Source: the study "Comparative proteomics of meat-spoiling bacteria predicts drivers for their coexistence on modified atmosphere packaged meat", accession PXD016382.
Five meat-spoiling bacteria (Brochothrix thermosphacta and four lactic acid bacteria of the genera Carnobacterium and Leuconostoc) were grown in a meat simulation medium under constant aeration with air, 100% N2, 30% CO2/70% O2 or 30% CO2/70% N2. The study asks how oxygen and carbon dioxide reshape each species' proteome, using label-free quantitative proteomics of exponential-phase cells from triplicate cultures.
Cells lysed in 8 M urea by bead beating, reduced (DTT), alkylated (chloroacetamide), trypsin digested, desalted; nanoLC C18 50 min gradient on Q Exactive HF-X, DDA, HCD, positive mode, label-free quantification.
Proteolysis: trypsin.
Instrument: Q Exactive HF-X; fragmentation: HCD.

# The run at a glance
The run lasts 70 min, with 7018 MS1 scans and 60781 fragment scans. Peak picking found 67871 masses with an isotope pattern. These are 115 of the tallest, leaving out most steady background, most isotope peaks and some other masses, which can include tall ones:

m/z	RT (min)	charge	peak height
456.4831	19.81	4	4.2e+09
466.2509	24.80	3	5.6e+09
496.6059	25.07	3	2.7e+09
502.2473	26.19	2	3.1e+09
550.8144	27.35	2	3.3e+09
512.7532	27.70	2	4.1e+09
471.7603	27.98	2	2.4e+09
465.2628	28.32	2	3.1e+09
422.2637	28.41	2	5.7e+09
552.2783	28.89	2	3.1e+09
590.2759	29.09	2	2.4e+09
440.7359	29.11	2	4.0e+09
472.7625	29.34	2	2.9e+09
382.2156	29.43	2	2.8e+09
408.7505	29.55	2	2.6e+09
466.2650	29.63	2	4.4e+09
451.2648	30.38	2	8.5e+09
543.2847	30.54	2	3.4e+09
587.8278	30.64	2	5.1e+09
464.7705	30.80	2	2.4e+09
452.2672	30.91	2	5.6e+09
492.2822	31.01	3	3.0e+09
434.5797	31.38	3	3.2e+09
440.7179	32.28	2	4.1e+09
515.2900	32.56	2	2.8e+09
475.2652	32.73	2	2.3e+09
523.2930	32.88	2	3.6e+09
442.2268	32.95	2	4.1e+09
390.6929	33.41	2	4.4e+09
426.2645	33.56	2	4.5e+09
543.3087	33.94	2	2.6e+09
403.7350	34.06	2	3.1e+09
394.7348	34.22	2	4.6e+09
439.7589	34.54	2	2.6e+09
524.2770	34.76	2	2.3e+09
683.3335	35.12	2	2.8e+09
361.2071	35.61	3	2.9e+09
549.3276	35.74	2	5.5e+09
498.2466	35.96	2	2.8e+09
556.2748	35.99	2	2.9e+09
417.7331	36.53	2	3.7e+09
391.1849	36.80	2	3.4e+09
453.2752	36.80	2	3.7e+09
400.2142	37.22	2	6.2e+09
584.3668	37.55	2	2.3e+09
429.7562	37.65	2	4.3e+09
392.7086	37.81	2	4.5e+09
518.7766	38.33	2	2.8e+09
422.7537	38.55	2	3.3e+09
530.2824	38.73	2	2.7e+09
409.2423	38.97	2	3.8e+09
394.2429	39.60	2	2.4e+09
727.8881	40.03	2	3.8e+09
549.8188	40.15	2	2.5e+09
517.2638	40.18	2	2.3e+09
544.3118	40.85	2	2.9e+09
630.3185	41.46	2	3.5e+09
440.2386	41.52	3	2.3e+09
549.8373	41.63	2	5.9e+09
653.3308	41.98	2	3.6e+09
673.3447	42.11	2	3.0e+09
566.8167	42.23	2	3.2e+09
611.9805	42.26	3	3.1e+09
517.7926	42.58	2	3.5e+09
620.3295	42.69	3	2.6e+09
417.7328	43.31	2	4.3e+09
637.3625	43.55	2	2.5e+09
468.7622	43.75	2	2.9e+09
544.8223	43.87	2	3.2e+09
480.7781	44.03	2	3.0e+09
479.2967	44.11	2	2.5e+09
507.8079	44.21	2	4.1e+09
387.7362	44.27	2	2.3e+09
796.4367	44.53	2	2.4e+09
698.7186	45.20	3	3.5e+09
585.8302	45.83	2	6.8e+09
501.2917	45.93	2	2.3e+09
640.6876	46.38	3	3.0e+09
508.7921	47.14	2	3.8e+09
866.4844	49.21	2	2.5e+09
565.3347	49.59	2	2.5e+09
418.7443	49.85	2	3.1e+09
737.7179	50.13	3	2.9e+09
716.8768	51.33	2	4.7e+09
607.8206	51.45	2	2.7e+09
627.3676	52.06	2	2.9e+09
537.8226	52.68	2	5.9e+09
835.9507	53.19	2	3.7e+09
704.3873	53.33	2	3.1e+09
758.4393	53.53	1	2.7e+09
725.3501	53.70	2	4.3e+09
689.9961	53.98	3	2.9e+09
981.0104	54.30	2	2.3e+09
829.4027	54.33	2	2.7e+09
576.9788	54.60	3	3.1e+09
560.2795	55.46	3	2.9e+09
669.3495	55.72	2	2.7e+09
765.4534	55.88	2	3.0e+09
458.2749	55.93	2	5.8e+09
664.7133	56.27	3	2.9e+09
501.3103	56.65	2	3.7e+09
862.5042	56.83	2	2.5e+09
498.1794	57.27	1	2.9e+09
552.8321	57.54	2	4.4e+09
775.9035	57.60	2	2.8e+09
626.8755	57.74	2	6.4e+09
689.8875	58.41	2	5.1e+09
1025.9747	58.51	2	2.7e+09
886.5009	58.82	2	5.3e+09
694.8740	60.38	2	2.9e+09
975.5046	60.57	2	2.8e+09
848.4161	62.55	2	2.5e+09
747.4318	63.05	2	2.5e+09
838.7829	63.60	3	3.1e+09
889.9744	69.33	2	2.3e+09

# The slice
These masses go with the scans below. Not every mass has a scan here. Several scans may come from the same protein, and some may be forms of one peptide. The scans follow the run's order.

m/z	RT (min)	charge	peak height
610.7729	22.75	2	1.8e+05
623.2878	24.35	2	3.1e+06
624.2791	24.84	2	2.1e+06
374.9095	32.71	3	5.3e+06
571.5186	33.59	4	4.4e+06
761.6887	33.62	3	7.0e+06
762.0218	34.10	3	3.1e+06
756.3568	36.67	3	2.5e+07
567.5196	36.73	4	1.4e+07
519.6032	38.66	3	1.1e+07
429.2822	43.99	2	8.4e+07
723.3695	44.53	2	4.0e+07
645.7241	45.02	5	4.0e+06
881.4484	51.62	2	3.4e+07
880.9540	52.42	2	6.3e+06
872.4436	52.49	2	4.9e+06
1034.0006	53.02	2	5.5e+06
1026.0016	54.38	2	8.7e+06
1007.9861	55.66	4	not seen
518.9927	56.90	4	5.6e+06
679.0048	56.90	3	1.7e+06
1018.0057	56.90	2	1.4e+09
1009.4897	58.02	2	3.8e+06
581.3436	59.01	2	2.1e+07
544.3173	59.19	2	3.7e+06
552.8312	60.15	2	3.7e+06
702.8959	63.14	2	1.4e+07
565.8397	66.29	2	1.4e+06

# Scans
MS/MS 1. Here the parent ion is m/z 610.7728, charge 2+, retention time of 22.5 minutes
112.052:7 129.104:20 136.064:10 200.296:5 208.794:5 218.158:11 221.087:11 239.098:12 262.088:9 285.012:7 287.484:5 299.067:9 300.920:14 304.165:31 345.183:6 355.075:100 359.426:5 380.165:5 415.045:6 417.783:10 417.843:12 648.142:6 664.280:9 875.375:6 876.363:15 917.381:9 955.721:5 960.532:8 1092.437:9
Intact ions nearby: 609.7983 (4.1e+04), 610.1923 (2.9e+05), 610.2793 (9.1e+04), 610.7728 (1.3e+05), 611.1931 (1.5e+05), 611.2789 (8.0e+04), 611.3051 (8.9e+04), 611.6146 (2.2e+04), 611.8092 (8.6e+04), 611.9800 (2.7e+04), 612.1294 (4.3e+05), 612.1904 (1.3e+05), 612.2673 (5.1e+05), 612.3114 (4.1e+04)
Best hit: KSEPN[Deamidated]MNDER
Assignment confidence: fair
Could also be: -
Peak annotations: 304.17 (y2); 876.36 (y7); 917.38 (b8); 1092.44 (y9); 664.28 (y5); 345.18 (b3)

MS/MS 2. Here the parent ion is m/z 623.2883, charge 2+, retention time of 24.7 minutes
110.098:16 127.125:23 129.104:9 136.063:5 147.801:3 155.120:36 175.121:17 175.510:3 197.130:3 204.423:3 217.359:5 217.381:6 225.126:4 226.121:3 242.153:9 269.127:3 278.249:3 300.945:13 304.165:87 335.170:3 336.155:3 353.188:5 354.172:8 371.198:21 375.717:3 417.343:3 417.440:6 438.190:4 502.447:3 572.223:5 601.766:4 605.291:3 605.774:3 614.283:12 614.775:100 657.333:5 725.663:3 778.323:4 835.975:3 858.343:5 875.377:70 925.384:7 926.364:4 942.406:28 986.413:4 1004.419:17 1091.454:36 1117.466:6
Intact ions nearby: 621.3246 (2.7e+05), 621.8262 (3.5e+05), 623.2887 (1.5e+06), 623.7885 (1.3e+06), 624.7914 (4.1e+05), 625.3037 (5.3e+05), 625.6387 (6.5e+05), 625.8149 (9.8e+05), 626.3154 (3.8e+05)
Best hit: [Delta:H(2)C(2)]-KSEPNMNDER
Assignment confidence: good
Could also be: -
Peak annotations: 614.78 (precursor-17^2); 304.17 (y2); 875.38 (y7); 155.12 (b1); 1091.45 (y9); 942.41 (b8); 127.13 (a1); 371.20 (b3); 175.12 (y1); 1004.42 (y8); 614.28 (precursor-18^2); 242.15 (b2); 354.17 (b3-17); 925.38 (b8-17); 353.19 (b3-18); 858.34 (y7-17); 572.22 (internal-PNMND); 225.13 (b2-17); 438.19 (y7^2); 986.41 (y8-18); 778.32 (y6)

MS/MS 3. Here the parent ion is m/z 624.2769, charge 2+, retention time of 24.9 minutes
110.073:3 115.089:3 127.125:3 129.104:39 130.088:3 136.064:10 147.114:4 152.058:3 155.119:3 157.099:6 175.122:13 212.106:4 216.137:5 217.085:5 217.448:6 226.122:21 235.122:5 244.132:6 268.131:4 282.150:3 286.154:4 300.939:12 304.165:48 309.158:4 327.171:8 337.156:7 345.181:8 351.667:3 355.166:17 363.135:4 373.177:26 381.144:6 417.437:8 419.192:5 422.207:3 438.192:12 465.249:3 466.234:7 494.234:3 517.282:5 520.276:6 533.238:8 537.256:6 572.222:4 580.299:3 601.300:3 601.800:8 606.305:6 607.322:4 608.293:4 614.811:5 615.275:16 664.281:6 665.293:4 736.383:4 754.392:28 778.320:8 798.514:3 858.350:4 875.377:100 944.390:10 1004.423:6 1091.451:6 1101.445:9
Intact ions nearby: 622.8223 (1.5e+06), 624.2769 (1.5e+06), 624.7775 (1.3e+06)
Compared with scan 2, this peptide measures about 1.98 Da heavier. The peaks in common include scan 2's y1, y2, y6, y7, y7^2 and y8. Shifted by that mass: scan 2's b2 to 244.13, b3 to 373.18, b8 to 944.39.
Best hit: KS[Formyl]EPNMNDER
Assignment confidence: tentative
Could also be: [Formyl]-KSEPNMNDER - speculative
The fragments leave the site open.
Peak annotations, assuming the first: 875.38 (y7); 304.17 (y2); 373.18 (b3); 226.12 (b2-18); 355.17 (b3-18); 615.28 (precursor-18^2); 175.12 (y1); 438.19 (y7^2); 944.39 (b8); 1101.45 (y9-18); 533.24 (y4); 778.32 (y6); 345.18 (a3); 664.28 (y5); 244.13 (b2); 1004.42 (y8); 216.14 (a2); 419.19 (y3); 858.35 (y7-17); 212.11 (internal-PN); 286.15 (y2-18); 572.22 (internal-PNMND)

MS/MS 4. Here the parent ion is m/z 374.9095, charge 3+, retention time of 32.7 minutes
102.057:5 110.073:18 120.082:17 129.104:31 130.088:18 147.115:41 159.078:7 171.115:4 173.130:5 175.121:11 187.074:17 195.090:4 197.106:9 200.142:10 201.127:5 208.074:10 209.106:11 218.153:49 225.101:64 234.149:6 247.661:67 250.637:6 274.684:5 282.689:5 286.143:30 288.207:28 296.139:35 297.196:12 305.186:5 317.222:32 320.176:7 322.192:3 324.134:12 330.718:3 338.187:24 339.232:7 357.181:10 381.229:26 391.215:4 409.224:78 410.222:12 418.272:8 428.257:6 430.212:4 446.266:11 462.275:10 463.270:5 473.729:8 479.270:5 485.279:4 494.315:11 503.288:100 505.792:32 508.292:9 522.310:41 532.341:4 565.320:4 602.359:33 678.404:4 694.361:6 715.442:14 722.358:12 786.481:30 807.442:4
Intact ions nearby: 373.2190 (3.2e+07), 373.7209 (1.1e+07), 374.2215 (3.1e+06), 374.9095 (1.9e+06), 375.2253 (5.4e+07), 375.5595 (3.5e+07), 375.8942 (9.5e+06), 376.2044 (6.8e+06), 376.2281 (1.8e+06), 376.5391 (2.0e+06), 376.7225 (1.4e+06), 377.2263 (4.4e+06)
Best hit: HKVNLIIASK
Assignment confidence: good
Could also be: -
Peak annotations: 147.12 (y1); 129.10 (y1-18); 130.09 (y1-17); 110.07 (Imm-H); 418.27 (y4); 234.15 (y2); 201.13 (y4-17^2); 305.19 (y3)
Further peaks fit a co-eluting peptide: ISHAIVGEVAK, 3+, precursor 375.23. Ions: 218.15 (y2); 317.22 (y3); 338.19 (b3); 409.22 (b4); 446.27 (y4); 503.29 (y5); 522.31 (b5); 602.36 (y6); 678.40 (b7); 715.44 (y7); 786.48 (y8); 807.44 (b8)

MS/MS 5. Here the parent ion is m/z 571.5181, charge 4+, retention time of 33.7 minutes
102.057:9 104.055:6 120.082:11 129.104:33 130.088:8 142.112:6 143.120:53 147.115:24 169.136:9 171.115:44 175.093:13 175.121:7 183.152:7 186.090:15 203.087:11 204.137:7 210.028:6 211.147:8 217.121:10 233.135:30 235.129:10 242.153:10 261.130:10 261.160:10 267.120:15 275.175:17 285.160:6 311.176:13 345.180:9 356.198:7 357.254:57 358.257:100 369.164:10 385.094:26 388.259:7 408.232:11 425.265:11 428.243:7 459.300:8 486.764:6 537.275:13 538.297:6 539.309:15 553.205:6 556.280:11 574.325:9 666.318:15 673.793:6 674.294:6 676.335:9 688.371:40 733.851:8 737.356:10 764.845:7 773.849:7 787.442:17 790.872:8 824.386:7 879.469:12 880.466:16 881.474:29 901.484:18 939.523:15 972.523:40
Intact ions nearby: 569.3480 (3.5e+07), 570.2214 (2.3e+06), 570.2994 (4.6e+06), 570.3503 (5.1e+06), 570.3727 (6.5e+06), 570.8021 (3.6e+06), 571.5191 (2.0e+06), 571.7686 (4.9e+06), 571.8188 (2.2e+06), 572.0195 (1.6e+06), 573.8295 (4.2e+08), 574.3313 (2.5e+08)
Best hit: KSEPNM[Oxidation]NDERELSAEEFNK
Assignment confidence: firm
Could also be: -
Peak annotations: 129.10 (y1-18); 147.12 (y1); 666.32 (y5); 537.28 (y4); 120.08 (Imm-F); 408.23 (y3); 556.28 (b5); 737.36 (y6); 261.16 (y2); 102.06 (Imm-E); 345.18 (b3); 676.34 (y11^2); 790.87 (y13^2); 130.09 (y1-17); 733.85 (y12^2); 824.39 (y7); 773.85 (b13^2); 764.85 (b13-18^2); 104.06 (Imm-M); 674.29 (b11^2 isotope); 673.79 (b11^2)

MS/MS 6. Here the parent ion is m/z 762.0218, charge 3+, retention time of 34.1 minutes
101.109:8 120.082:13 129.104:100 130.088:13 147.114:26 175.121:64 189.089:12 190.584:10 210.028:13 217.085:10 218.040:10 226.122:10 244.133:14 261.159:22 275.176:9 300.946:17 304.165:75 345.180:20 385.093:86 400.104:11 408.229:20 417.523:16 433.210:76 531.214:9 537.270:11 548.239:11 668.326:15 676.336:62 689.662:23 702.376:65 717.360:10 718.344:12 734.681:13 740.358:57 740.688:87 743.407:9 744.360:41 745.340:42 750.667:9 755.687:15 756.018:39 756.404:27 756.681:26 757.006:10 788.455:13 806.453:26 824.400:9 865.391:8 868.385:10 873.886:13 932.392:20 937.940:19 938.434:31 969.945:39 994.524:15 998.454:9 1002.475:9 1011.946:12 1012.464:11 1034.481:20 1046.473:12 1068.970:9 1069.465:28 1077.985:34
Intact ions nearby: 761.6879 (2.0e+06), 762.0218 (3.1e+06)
Best hit: KSEPNM[Oxidation]NDERELSAEEFNK as its M+1 isotope
Assignment confidence: good
Could also be: -
Peak annotations: 129.10 (y1-18); 676.34 (y11^2); 756.02 (precursor-17^3); 969.95 (y16^2); 1077.99 (y18^2); 938.43 (y16-64^2 isotope); 1069.47 (y18-17^2); 147.11 (y1); 261.16 (y2); 345.18 (b3); 932.39 (b8); 408.23 (y3); 937.94 (y16-64^2); 755.69 (precursor-18^3); 244.13 (y2-17); 130.09 (y1-17); 120.08 (Imm-F); 873.89 (b15^2); 1011.95 (b17^2); 537.27 (y4); 868.39 (b8-64); 824.40 (y7); 1068.97 (b18^2); 531.21 (b9^2); 865.39 (b15-17^2); 101.11 (a1)

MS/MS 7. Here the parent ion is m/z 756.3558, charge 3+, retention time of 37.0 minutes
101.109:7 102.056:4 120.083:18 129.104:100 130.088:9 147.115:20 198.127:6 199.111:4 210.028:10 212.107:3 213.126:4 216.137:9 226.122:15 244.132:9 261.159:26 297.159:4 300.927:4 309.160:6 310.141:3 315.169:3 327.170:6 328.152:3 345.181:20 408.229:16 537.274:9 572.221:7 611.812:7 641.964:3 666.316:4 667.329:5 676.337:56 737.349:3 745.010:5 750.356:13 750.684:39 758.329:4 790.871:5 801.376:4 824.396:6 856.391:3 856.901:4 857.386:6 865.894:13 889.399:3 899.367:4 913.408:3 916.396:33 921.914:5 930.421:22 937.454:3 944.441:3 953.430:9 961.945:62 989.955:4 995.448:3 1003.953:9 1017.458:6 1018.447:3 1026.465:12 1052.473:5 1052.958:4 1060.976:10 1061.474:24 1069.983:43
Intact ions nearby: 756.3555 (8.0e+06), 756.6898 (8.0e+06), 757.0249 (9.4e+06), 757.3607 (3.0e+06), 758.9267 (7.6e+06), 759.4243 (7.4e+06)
Relative to scan 5, the neutral mass is about 16.00 Da lighter. The peaks in common include scan 5's y2, y3, y4, y5, y6, y7, y11^2 and y13^2.
Best hit: KSEPNMNDERELSAEEFNK
Assignment confidence: firm
Could also be: -
Peak annotations: 129.10 (y1-18); 961.95 (y16^2); 676.34 (y11^2); 1069.98 (y18^2); 750.68 (precursor-17^3); 916.40 (b8); 261.16 (y2); 1061.47 (y18-17^2); 930.42 (b16^2); 147.12 (y1); 345.18 (b3); 120.08 (Imm-F); 408.23 (y3); 865.89 (b15^2); 750.36 (precursor-18^3); 1026.47 (y17^2); 1060.98 (b18^2); 1003.95 (b17^2); 537.27 (y4); 130.09 (y1-17); 216.14 (b2); 244.13 (y2-17); 953.43 (y16-17^2); 101.11 (a1); 611.81 (y10^2); 572.22 (internal-PNMND); 824.40 (y7); 1017.46 (y17-18^2); 857.39 (b15-17^2); 198.13 (b2-18); 327.17 (b3-18); 921.91 (b16-17^2); 667.33 (y11-18^2); 790.87 (y13^2); 801.38 (b14^2); 102.06 (Imm-E); 899.37 (b8-17); 666.32 (y5); 199.11 (b2-17); 328.15 (b3-17); 212.11 (internal-PN); 995.45 (b17-17^2); 913.41 (y15^2); 737.35 (y6); 856.39 (y14^2)

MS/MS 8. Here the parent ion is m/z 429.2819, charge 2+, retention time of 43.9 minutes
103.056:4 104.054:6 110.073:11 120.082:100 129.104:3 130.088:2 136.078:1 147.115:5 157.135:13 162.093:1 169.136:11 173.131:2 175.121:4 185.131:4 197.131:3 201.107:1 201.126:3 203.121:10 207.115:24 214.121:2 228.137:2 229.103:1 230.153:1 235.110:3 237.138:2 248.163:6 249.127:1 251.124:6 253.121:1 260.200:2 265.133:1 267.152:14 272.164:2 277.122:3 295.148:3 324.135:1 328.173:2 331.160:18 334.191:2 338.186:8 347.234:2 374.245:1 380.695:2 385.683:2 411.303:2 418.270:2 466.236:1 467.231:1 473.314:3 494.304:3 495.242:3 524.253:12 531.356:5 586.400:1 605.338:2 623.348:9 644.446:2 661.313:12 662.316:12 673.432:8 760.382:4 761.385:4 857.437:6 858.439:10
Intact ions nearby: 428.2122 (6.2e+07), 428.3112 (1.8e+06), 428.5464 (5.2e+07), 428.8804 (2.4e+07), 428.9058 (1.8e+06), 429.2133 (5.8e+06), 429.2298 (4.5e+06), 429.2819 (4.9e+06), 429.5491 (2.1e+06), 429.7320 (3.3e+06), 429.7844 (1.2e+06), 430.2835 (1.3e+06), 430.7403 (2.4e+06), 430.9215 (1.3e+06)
Best hit: VNLIIASK
Assignment confidence: good
Could also be: -
Peak annotations: 147.12 (y1); 531.36 (y5); 129.10 (y1-18); 201.13 (y4-17^2); 130.09 (y1-17); 214.12 (b2); 418.27 (y4); 644.45 (y6)
Further peaks fit a co-eluting peptide: FFMPVHGEYR, 3+, precursor 428.21. Ions: 175.12 (y1); 295.15 (b2); 338.19 (y2); 467.23 (y3); 524.25 (y4); 661.31 (y5); 760.38 (y6); 857.44 (y7)

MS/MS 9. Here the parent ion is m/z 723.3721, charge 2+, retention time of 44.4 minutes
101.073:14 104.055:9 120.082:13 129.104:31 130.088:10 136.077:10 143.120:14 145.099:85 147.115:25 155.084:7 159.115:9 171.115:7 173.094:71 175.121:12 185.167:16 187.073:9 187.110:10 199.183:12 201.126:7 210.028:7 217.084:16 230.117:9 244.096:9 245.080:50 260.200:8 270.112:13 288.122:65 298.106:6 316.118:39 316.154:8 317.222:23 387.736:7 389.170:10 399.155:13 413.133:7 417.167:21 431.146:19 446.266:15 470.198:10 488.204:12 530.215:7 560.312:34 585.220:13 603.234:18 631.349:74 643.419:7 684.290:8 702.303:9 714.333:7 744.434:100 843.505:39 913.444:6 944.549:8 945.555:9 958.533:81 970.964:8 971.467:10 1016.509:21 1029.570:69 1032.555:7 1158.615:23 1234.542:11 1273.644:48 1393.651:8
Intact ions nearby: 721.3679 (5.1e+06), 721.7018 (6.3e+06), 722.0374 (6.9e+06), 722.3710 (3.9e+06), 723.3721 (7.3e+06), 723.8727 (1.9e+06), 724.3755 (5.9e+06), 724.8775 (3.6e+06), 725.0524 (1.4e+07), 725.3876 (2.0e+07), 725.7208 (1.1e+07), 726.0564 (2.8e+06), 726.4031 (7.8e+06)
Best hit: TADEADVLANEGLK
Assignment confidence: firm
Could also be: -
Peak annotations: 744.43 (y7); 145.10 (a2); 958.53 (y9); 631.35 (y6); 173.09 (b2); 1029.57 (y10); 288.12 (b3); 245.08 (internal-DE); 1273.64 (y12); 316.12 (internal-ADE); 843.51 (y8); 560.31 (y5); 129.10 (y1-18); 147.12 (y1); 1158.62 (y11); 317.22 (y3); 417.17 (b4); 431.15 (internal-DEAD); 603.23 (b6); 217.08 (internal-DE-28); 446.27 (y4); 143.12 (internal-GL-28); 270.11 (b3-18); 585.22 (b6-18); 399.16 (b4-18); 488.20 (b5); 130.09 (y1-17); 470.20 (b5-18); 389.17 (a4); 702.30 (b7); 244.10 (internal-NE); 187.07 (internal-AD); 260.20 (y2); 684.29 (b7-18); 171.12 (internal-GL); 155.08 (b2-18); 298.11 (internal-ADE-18)

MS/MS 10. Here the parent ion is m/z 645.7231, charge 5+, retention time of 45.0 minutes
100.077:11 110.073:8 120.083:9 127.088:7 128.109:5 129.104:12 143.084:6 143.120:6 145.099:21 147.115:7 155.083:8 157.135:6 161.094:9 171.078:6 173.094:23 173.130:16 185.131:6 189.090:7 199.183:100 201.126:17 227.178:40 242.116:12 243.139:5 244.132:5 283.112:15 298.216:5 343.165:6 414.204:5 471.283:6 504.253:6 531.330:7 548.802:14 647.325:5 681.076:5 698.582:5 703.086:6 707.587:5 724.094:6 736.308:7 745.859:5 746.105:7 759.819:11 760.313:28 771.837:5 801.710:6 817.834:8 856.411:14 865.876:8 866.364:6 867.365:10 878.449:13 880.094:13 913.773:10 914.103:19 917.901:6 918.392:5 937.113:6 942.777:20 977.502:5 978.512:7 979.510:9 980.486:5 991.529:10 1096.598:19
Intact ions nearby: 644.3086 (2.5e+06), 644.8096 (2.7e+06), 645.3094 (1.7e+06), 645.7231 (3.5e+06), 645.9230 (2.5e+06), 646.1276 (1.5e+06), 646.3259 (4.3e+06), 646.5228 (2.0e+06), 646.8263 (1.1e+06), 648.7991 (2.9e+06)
Best hit: LIATSTAFQQDHNGYTHQDPGMLTHLAEK
Assignment confidence: good
Could also be: -
Peak annotations: 199.18 (a2); 227.18 (b2); 942.78 (y25^3); 914.10 (y24^3 isotope); 1096.60 (y10); 548.80 (y10^2); 856.41 (y22^3); 880.09 (y23^3); 129.10 (y1-18); 913.77 (y24^3); 120.08 (Imm-F); 110.07 (Imm-H); 147.12 (y1); 298.22 (b3)

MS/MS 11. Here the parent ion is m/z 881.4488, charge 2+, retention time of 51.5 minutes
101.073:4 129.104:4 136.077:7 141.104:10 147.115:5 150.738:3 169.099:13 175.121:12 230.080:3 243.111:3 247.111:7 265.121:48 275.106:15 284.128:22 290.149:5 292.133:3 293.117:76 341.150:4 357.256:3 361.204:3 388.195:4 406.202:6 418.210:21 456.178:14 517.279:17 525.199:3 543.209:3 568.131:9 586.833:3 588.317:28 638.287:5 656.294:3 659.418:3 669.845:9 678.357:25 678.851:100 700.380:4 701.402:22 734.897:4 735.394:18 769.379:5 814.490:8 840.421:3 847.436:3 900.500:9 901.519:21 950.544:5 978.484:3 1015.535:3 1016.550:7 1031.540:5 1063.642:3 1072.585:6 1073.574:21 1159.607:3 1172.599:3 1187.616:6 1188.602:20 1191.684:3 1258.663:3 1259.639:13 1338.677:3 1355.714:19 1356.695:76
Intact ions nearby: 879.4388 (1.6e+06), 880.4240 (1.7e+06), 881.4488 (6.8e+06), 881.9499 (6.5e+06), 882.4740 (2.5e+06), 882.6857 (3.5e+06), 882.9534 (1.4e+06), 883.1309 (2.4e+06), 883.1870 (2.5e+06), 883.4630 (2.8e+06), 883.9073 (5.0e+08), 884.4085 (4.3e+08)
Best hit: EYLPADGN[Deamidated]SLLAVQDR
Assignment confidence: firm
Could also be: -
Peak annotations: 678.85 (y13^2); 293.12 (b2); 1356.70 (y13); 265.12 (a2); 588.32 (y5); 701.40 (y6); 284.13 (internal-PAD); 901.52 (y8); 1073.57 (y10); 418.21 (y3); 1188.60 (y11); 735.39 (y14^2); 517.28 (y4); 275.11 (b2-18); 456.18 (internal-PADGN[Deamidated]); 169.10 (internal-PA); 1259.64 (y12); 175.12 (y1); 141.10 (internal-PA-28); 669.85 (y13-18^2); 814.49 (y7); 136.08 (Imm-Y); 1016.55 (y9); 406.20 (b3); 290.15 (y2); 388.20 (b3-18); 101.07 (Imm-Q); 341.15 (internal-PADG); 543.21 (internal-PADGN[Deamidated]S); 1338.68 (y13-18)

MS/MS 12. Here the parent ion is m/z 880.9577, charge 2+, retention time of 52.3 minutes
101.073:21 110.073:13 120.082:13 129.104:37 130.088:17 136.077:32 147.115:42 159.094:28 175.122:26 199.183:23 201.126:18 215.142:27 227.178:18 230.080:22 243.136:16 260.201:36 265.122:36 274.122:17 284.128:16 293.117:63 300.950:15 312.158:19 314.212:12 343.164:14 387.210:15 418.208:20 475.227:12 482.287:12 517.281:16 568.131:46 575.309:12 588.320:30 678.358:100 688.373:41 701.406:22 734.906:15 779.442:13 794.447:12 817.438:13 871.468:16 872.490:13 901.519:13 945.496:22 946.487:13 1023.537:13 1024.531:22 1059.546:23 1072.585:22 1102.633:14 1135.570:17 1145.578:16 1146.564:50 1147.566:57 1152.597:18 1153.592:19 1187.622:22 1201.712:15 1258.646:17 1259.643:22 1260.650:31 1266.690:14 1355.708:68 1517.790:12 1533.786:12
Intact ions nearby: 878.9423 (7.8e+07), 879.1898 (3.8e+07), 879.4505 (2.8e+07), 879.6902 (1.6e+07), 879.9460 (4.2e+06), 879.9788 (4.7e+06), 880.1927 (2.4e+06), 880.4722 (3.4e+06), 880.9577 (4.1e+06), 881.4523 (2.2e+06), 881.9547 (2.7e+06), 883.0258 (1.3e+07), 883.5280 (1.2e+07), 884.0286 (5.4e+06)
Compared with scan 11, the neutral mass is about 0.98 Da lighter. Recurring here: that scan's b2, y1, y3, y4, y5, y6 and y8. Shifted by that mass, divided by the ion's charge: scan 11's y10 to 1072.59, y11 to 1187.62, y12 to 1258.65, y13 to 1355.71, y13^2 to 678.36.
Best hit: EYLPADGNSLLAVQDR
Assignment confidence: firm
Could also be: -
Peak annotations: 678.36 (y13^2); 1355.71 (y13); 293.12 (b2); 265.12 (a2); 136.08 (Imm-Y); 1260.65 (y12 2nd isotope); 588.32 (y5); 175.12 (y1); 1187.62 (y11); 701.41 (y6); 1072.59 (y10); 1259.64 (y12 isotope); 101.07 (Imm-Q); 418.21 (y3); 1258.65 (y12); 284.13 (internal-PAD); 517.28 (y4); 734.91 (y14^2); 343.16 (internal-VQD); 901.52 (y8); 314.21 (internal-SLL)

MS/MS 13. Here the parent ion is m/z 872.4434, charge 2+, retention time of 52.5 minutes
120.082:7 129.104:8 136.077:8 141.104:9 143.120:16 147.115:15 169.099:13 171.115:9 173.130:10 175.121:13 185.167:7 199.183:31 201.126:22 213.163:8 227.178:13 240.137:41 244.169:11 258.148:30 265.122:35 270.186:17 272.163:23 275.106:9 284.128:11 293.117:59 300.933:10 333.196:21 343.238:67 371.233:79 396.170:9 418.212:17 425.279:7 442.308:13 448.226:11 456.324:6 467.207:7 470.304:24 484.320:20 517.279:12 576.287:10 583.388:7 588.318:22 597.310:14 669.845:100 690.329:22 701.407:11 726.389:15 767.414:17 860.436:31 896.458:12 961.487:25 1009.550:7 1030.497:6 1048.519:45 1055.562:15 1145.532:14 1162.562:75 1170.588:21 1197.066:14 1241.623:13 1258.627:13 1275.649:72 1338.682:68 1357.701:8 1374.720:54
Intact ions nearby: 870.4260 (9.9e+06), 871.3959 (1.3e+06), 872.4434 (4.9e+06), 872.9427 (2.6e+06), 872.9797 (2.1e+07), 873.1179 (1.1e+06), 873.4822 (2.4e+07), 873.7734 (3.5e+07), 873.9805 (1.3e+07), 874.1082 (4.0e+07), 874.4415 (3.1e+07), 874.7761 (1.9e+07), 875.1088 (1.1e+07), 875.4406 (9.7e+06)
Compared with scan 12, the neutral mass is about 17.03 Da lighter. Recurring here: scan 12's b2, y1, y3, y4, y5 and y6. Shifted by that mass, divided by the ion's charge: scan 12's y10 to 1055.56, y11 to 1170.59, y12 to 1241.62, y13 to 1338.68, y13^2 to 669.85.
Best hit: EYLPADGN[Ammonia-loss]SLLAVQDR
Assignment confidence: fair
Could also be: -
Peak annotations: 669.85 (y13^2); 1338.68 (y13); 293.12 (b2); 265.12 (a2); 588.32 (y5); 1170.59 (y11); 418.21 (y3); 726.39 (y14^2); 1055.56 (y10); 1241.62 (y12); 175.12 (y1); 517.28 (y4); 701.41 (y6); 284.13 (internal-PAD); 275.11 (b2-18); 136.08 (Imm-Y)

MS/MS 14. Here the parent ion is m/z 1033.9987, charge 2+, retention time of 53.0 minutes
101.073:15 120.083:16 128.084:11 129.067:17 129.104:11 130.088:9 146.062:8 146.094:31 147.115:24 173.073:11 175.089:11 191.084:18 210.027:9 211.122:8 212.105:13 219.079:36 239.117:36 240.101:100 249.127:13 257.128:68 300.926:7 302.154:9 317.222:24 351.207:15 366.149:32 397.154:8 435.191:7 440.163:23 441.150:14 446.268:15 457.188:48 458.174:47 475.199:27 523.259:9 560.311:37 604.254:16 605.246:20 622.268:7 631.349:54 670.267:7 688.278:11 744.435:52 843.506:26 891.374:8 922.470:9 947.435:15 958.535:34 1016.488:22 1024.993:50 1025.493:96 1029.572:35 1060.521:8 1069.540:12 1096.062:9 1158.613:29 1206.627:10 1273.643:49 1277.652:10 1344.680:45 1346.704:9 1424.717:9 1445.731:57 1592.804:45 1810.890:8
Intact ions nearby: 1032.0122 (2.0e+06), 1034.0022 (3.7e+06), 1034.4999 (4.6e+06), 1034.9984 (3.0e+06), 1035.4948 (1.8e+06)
Relative to scan 9, this peptide measures about 621.25 Da heavier. Shared peaks include that scan's y5, y6, y7, y8, y9, y10, y11 and y12.
Best hit: QQW[Dioxidation]FTADEADVLANEGLK
Assignment confidence: good
Could also be: -
Peak annotations: 240.10 (b2-17); 1025.49 (precursor-17^2); 257.13 (b2); 1445.73 (y14); 631.35 (y6); 744.44 (y7); 1024.99 (precursor-18^2); 1273.64 (y12); 457.19 (b3-18); 458.17 (b3-17); 1344.68 (y13); 1592.80 (y15); 560.31 (y5); 239.12 (b2-18); 1029.57 (y10); 958.54 (y9); 366.15 (internal-W[Dioxidation]F); 1158.61 (y11); 475.20 (b3); 843.51 (y8); 317.22 (y3); 147.12 (y1); 605.25 (b4-17); 604.25 (b4-18); 120.08 (Imm-F); 101.07 (a1); 446.27 (y4); 249.13 (internal-FT); 129.10 (y1-18); 130.09 (y1-17); 891.37 (b7-18); 435.19 (internal-FTAD); 622.27 (b4)

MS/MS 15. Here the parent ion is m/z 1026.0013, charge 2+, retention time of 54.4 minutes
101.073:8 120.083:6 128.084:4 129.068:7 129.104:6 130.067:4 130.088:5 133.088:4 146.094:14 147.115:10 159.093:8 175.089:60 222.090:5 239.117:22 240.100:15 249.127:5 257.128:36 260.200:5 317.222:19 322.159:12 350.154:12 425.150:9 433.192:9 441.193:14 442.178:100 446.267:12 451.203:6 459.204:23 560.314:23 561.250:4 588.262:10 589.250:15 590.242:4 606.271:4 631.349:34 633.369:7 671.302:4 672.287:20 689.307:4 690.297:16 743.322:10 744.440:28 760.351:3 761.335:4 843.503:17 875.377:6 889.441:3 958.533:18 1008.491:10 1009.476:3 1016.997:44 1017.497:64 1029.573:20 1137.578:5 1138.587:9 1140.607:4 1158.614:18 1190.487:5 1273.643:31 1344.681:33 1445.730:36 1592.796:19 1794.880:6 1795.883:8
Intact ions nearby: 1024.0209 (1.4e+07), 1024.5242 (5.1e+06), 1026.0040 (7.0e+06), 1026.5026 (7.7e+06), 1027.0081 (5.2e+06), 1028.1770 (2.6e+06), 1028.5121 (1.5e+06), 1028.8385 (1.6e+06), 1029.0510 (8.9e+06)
Compared with scan 14, the neutral mass is about 15.99 Da lighter. The peaks in common include scan 14's y8, y9, y10, y11, y12, y13, y14 and y15. Shifted by that mass: that scan's b3 to 459.20, b4 to 606.27.
Best hit: QQW[Oxidation]FTADEADVLANEGLK
Assignment confidence: good
Could also be: -
Peak annotations: 442.18 (b3-17); 1017.50 (precursor-17^2); 1017.00 (precursor-18^2); 1445.73 (y14); 257.13 (b2); 631.35 (y6); 1344.68 (y13); 1273.64 (y12); 744.44 (y7); 560.31 (y5); 459.20 (b3); 239.12 (b2-18); 1029.57 (y10); 1592.80 (y15); 317.22 (y3); 958.53 (y9); 1158.61 (y11); 843.50 (y8); 690.30 (b5-17); 240.10 (b2-17); 589.25 (b4-17); 441.19 (b3-18); 446.27 (y4); 322.16 (internal-W[Oxidation]F-28); 350.15 (internal-W[Oxidation]F); 147.12 (y1); 588.26 (b4-18); 433.19 (internal-W[Oxidation]FT-18); 1795.88 (y16 isotope); 101.07 (a1); 159.09 (Imm-W); 120.08 (Imm-F); 1794.88 (y16); 129.10 (y1-18); 451.20 (internal-W[Oxidation]FT); 875.38 (b7-18); 1190.49 (b10-18); 260.20 (y2); 130.09 (y1-17); 249.13 (internal-FT); 606.27 (b4); 761.34 (b6-17); 689.31 (b5-18); 1140.61 (y11-18); 760.35 (b6-18)

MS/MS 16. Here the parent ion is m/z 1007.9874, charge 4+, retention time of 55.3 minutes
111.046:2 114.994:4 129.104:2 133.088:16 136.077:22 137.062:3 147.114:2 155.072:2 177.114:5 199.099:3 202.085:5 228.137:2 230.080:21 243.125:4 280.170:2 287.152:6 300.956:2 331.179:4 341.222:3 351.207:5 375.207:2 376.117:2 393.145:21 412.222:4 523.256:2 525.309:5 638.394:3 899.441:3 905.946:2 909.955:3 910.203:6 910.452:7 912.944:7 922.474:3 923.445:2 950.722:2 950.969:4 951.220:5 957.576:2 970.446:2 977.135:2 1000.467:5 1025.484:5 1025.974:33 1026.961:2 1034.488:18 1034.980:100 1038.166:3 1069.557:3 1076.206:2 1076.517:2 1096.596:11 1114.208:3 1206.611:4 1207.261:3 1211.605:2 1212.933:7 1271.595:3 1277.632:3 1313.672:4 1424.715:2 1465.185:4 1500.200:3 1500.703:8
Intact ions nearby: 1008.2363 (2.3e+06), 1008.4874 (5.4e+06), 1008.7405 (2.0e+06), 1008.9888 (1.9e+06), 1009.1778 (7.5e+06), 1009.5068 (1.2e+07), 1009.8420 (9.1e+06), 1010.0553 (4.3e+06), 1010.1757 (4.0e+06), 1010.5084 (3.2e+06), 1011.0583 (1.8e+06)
Best hit: NDYPSLNLIATSTAFQQDHN[Deamidated]GYTHQDPGMLTHLAEK
Assignment confidence: fair
Could also be: -
Peak annotations: 136.08 (Imm-Y); 230.08 (b2); 393.15 (b3); 1096.60 (y10); 1500.70 (y27^2 isotope); 910.45 (y33^4 2nd isotope); 1212.93 (y33^3); 910.20 (y33^4 isotope); 1025.48 (y18^2); 525.31 (internal-PSLNL); 951.22 (y34^4 2nd isotope); 1000.47 (y27^3); 202.09 (a2); 950.97 (y34^4 isotope); 412.22 (internal-PSLN); 1500.20 (y27^2); 638.39 (internal-PSLNLI); 341.22 (internal-LNL); 899.44 (y16^2); 909.96 (y33^4); 1038.17 (y28^3); 376.12 (b3-17); 147.11 (y1); 950.72 (y34^4); 129.10 (y1-18)

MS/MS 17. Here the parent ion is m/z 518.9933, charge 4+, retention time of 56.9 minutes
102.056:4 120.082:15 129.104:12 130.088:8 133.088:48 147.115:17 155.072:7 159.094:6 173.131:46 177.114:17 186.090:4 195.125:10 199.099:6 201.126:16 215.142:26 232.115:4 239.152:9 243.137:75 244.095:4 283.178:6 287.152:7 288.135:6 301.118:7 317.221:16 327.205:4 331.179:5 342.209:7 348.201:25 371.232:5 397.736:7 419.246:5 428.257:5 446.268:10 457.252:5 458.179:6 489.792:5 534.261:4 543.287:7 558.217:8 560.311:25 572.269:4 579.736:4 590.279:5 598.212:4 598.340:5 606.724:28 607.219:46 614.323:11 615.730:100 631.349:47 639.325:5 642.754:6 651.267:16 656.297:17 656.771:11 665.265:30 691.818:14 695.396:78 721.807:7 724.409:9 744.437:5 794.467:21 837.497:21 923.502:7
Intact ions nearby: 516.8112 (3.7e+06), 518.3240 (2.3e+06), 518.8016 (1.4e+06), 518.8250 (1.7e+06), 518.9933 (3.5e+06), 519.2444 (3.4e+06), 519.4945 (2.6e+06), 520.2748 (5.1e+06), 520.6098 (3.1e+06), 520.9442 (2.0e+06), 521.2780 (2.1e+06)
Compared with scan 14, the neutral mass is about 5.96 Da heavier. Recurring here: that scan's y1, y3, y4, y5, y6 and y7.
Best hit: QQWFTADEADVLANEGLK plus a calcium ion in place of two protons (+37.947 Da), site not determined
Assignment confidence: good
Could also be: -
Peak annotations: 631.35 (y6); 560.31 (y5); 656.30 (y12^2); 147.12 (y1); 317.22 (y3); 120.08 (Imm-F); 691.82 (y13^2); 129.10 (y1-18); 614.32 (y6-17); 446.27 (y4); 130.09 (y1-17); 301.12 (internal-NEG); 543.29 (y5-17); 159.09 (Imm-W); 428.26 (y4-18); 744.44 (y7); 590.28 (b4); 572.27 (b4-18); 102.06 (Imm-E)

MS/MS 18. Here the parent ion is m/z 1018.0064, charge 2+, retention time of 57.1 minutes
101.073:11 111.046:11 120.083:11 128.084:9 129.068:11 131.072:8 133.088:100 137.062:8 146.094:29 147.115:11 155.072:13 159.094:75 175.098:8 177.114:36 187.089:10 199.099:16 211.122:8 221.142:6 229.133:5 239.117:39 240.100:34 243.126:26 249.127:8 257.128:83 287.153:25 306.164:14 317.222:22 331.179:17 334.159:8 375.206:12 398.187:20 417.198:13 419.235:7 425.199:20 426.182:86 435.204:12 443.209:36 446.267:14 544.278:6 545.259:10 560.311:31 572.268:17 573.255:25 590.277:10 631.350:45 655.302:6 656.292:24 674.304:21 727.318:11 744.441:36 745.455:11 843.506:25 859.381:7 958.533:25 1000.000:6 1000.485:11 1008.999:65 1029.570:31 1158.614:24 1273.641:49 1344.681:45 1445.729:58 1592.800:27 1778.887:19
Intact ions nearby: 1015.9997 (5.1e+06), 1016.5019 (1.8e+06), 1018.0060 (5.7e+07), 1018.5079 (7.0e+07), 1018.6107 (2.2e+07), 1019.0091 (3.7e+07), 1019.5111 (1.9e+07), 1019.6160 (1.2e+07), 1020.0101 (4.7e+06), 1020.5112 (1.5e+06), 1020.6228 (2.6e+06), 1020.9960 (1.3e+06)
Relative to scan 15, this peptide measures about 15.99 Da lighter. The peaks in common include scan 15's y8, y9, y10, y11, y12, y13, y14 and y15. Shifted by that mass: scan 15's b3 to 443.21, b4 to 590.28, y16 to 1778.89.
Best hit: QQWFTADEADVLANEGLK
Assignment confidence: firm
Could also be: -
Peak annotations: 426.18 (b3-17); 257.13 (b2); 159.09 (Imm-W); 1009.00 (precursor-18^2); 1445.73 (y14); 1273.64 (y12); 1344.68 (y13); 631.35 (y6); 239.12 (b2-18); 744.44 (y7); 443.21 (b3); 240.10 (b2-17); 560.31 (y5); 1029.57 (y10); 1592.80 (y15); 958.53 (y9); 843.51 (y8); 573.26 (b4-17); 1158.61 (y11); 317.22 (y3); 674.30 (b5-17); 425.20 (b3-18); 1778.89 (y16); 572.27 (b4-18); 306.16 (internal-WF-28); 446.27 (y4); 101.07 (a1); 147.12 (y1); 120.08 (Imm-F); 590.28 (b4); 334.16 (internal-WF); 249.13 (internal-FT); 859.38 (b7-18); 229.13 (a2)

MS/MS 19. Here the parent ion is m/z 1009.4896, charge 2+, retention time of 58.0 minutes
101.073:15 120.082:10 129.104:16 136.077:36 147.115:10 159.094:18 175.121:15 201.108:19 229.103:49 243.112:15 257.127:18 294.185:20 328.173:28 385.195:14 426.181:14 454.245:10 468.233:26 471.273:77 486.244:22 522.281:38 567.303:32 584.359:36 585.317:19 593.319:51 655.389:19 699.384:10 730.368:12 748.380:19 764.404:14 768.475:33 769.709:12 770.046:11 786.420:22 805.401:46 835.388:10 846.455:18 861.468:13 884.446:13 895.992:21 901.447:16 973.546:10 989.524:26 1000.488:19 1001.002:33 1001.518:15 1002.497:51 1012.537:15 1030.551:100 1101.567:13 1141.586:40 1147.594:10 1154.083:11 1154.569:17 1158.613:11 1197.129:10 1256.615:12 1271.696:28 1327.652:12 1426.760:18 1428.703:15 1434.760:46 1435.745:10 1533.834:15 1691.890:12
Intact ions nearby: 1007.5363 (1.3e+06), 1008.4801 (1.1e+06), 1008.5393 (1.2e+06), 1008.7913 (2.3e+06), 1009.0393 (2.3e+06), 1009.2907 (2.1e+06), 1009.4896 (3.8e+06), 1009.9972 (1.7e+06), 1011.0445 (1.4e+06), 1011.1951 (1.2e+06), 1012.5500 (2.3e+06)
Best hit: QQWFTADEADVLAN[Ammonia-loss]EGLK
Assignment confidence: speculative
Could also be: -
Peak annotations: 1141.59 (y11); 1000.49 (precursor-18^2); 257.13 (b2); 159.09 (Imm-W); 129.10 (y1-18); 1012.54 (y10); 101.07 (a1); 1428.70 (y14); 426.18 (b3-17); 1256.62 (y12); 1327.65 (y13); 120.08 (Imm-F); 147.12 (y1)

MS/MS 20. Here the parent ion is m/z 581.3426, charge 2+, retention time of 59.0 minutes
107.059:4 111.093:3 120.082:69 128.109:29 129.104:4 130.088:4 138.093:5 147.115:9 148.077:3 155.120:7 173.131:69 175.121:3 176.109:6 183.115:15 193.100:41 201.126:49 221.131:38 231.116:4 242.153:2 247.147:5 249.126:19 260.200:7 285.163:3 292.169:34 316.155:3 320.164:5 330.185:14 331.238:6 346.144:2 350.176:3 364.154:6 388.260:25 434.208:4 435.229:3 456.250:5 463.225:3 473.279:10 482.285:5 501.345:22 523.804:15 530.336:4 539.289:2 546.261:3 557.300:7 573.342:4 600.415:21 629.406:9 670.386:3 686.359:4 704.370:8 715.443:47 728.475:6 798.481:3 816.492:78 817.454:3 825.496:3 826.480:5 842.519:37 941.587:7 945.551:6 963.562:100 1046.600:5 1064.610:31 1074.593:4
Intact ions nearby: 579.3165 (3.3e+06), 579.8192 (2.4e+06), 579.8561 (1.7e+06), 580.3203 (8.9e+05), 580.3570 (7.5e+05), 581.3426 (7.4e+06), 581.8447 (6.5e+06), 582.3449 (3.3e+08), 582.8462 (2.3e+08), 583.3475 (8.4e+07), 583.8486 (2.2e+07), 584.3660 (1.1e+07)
Best hit: [Carbamidomethyl]-YVNVVELLR
Assignment confidence: fair
Could also be: -
Peak annotations: 193.10 (a1); 842.52 (y7); 292.17 (a2); 629.41 (y5); 941.59 (y8); 728.48 (y6); 320.16 (b2); 434.21 (b3); 530.34 (y4); 175.12 (y1); 825.50 (y7-17)

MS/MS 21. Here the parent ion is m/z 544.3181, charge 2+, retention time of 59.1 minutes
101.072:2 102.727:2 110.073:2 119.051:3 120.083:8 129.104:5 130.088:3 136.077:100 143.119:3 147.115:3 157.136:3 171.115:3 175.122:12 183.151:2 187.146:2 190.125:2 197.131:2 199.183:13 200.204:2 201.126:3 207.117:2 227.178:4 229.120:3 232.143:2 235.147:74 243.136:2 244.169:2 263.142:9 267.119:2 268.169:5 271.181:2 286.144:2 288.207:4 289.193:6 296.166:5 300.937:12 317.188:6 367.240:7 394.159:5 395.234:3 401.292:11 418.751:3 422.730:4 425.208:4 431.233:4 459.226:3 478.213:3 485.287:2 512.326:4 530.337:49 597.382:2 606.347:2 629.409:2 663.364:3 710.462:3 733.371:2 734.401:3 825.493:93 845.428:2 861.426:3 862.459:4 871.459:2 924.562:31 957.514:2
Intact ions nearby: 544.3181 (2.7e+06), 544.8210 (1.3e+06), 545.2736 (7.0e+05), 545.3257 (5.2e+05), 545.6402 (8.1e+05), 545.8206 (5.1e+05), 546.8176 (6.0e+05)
Best hit: YVN[Ammonia-loss]VVELLR
Assignment confidence: fair
Could also be: -
Peak annotations: 136.08 (Imm-Y); 825.49 (y7); 235.15 (a2); 530.34 (y4); 924.56 (y8); 199.18 (internal-LL-28); 175.12 (y1); 401.29 (y3); 263.14 (b2); 296.17 (internal-VN[Ammonia-loss]V); 512.33 (y4-18); 288.21 (y2); 431.23 (a4); 425.21 (internal-N[Ammonia-loss]VVE); 227.18 (internal-LL); 710.46 (y6-18); 201.13 (internal-VE-28); 229.12 (internal-VE); 395.23 (internal-VN[Ammonia-loss]VV); 459.23 (b4); 271.18 (y2-17); 629.41 (y5); 243.14 (internal-EL)

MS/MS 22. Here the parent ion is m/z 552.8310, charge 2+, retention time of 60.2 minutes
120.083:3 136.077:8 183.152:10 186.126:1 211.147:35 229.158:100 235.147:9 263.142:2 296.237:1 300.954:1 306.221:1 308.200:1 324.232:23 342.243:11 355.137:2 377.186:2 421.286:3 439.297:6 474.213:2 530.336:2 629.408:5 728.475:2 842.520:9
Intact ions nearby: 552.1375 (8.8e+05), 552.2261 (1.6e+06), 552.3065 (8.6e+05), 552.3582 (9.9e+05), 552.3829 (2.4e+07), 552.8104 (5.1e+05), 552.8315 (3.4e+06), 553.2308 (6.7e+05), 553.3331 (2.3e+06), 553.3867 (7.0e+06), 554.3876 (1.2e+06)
Best hit: YVNVVELLR
Assignment confidence: firm
Could also be: -
Peak annotations: 842.52 (y7); 235.15 (a2); 136.08 (Imm-Y); 629.41 (y5); 263.14 (b2); 377.19 (b3); 728.48 (y6); 530.34 (y4)

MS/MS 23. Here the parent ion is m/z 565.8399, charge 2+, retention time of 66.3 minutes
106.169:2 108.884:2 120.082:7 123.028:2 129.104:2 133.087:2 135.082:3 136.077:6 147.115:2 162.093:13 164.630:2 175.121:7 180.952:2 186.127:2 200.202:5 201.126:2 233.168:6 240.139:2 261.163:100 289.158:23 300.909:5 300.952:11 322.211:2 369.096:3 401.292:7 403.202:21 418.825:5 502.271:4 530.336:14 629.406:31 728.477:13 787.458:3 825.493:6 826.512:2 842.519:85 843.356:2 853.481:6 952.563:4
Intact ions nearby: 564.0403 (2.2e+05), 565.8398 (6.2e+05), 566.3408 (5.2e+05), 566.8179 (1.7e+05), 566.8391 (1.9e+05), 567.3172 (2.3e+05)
Relative to scan 22, this peptide measures about 26.02 Da heavier. The peaks in common include scan 22's y4, y5, y6 and y7. Shifted by that mass: scan 22's b2 to 289.16, b3 to 403.20.
Best hit: [Delta:H(2)C(2)]-YVNVVELLR
Assignment confidence: good
Could also be: -
Peak annotations: 261.16 (a2); 842.52 (y7); 629.41 (y5); 289.16 (b2); 403.20 (b3); 530.34 (y4); 728.48 (y6); 162.09 (a1); 175.12 (y1); 401.29 (y3); 825.49 (y7-17); 136.08 (Imm-Y); 502.27 (b4)

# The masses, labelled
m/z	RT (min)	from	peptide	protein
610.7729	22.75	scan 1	KSEPN[Deamidated]MNDER (uncertain)	Phosphoketolase family protein (A0AB35G1H8), if the peptide is right
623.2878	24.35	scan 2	[Delta:H(2)C(2)]-KSEPNMNDER	Phosphoketolase family protein (A0AB35G1H8)
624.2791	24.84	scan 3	KS[Formyl]EPNMNDER (site uncertain)	Phosphoketolase family protein (A0AB35G1H8)
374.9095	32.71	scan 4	HKVNLIIASK	Phosphoketolase family protein (A0AB35G1H8)
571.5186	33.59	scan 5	KSEPNM[Oxidation]NDERELSAEEFNK	Phosphoketolase family protein (A0AB35G1H8)
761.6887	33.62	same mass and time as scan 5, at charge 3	KSEPNM[Oxidation]NDERELSAEEFNK	Phosphoketolase family protein (A0AB35G1H8)
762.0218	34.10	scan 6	KSEPNM[Oxidation]NDERELSAEEFNK as its M+1 isotope	Phosphoketolase family protein (A0AB35G1H8)
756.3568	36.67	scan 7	KSEPNMNDERELSAEEFNK	Phosphoketolase family protein (A0AB35G1H8)
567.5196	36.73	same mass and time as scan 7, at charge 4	KSEPNMNDERELSAEEFNK	Phosphoketolase family protein (A0AB35G1H8)
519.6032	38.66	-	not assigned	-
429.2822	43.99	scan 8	VNLIIASK	Phosphoketolase family protein (A0AB35G1H8)
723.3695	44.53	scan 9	TADEADVLANEGLK	Phosphoketolase family protein (A0AB35G1H8)
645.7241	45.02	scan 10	LIATSTAFQQDHNGYTHQDPGMLTHLAEK	Phosphoketolase family protein (A0AB35G1H8)
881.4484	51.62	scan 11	EYLPADGN[Deamidated]SLLAVQDR	Phosphoketolase family protein (A0AB35G1H8)
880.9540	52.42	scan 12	EYLPADGNSLLAVQDR	Phosphoketolase family protein (A0AB35G1H8)
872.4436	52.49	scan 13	EYLPADGN[Ammonia-loss]SLLAVQDR (uncertain)	Phosphoketolase family protein (A0AB35G1H8), if the peptide is right
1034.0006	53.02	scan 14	QQW[Dioxidation]FTADEADVLANEGLK	Phosphoketolase family protein (A0AB35G1H8)
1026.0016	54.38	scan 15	QQW[Oxidation]FTADEADVLANEGLK	Phosphoketolase family protein (A0AB35G1H8)
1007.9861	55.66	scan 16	NDYPSLNLIATSTAFQQDHN[Deamidated]GYTHQDPGMLTHLAEK (uncertain)	Phosphoketolase family protein (A0AB35G1H8), if the peptide is right
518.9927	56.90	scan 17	QQWFTADEADVLANEGLK with a calcium ion in place of two protons (+37.947 Da); the site is not settled	Phosphoketolase family protein (A0AB35G1H8)
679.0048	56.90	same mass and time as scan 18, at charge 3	QQWFTADEADVLANEGLK	Phosphoketolase family protein (A0AB35G1H8)
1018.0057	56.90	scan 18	QQWFTADEADVLANEGLK	Phosphoketolase family protein (A0AB35G1H8)
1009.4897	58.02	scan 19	QQWFTADEADVLAN[Ammonia-loss]EGLK (only a guess)	Phosphoketolase family protein (A0AB35G1H8), if the peptide is right
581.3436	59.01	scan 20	[Carbamidomethyl]-YVNVVELLR (uncertain)	Phosphoketolase family protein (A0AB35G1H8), if the peptide is right
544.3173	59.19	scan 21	YVN[Ammonia-loss]VVELLR (uncertain)	Phosphoketolase family protein (A0AB35G1H8), if the peptide is right
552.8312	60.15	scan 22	YVNVVELLR	Phosphoketolase family protein (A0AB35G1H8)
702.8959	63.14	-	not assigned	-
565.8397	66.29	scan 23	[Delta:H(2)C(2)]-YVNVVELLR	Phosphoketolase family protein (A0AB35G1H8)

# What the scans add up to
- Scans 2, 3, 4, 5, 6, 7, 8, 9, 10, 11, 12, 14, 15, 17, 18, 22 and 23: 9 peptides of Phosphoketolase family protein (KII88_08430, A0AB35G1H8). These scans cover residues 539-567, 574-589, 595-604, 608-625, 671-679 and 683-701 of its 817 residues. Scans 1, 13, 16, 19, 20 and 21 may belong here too.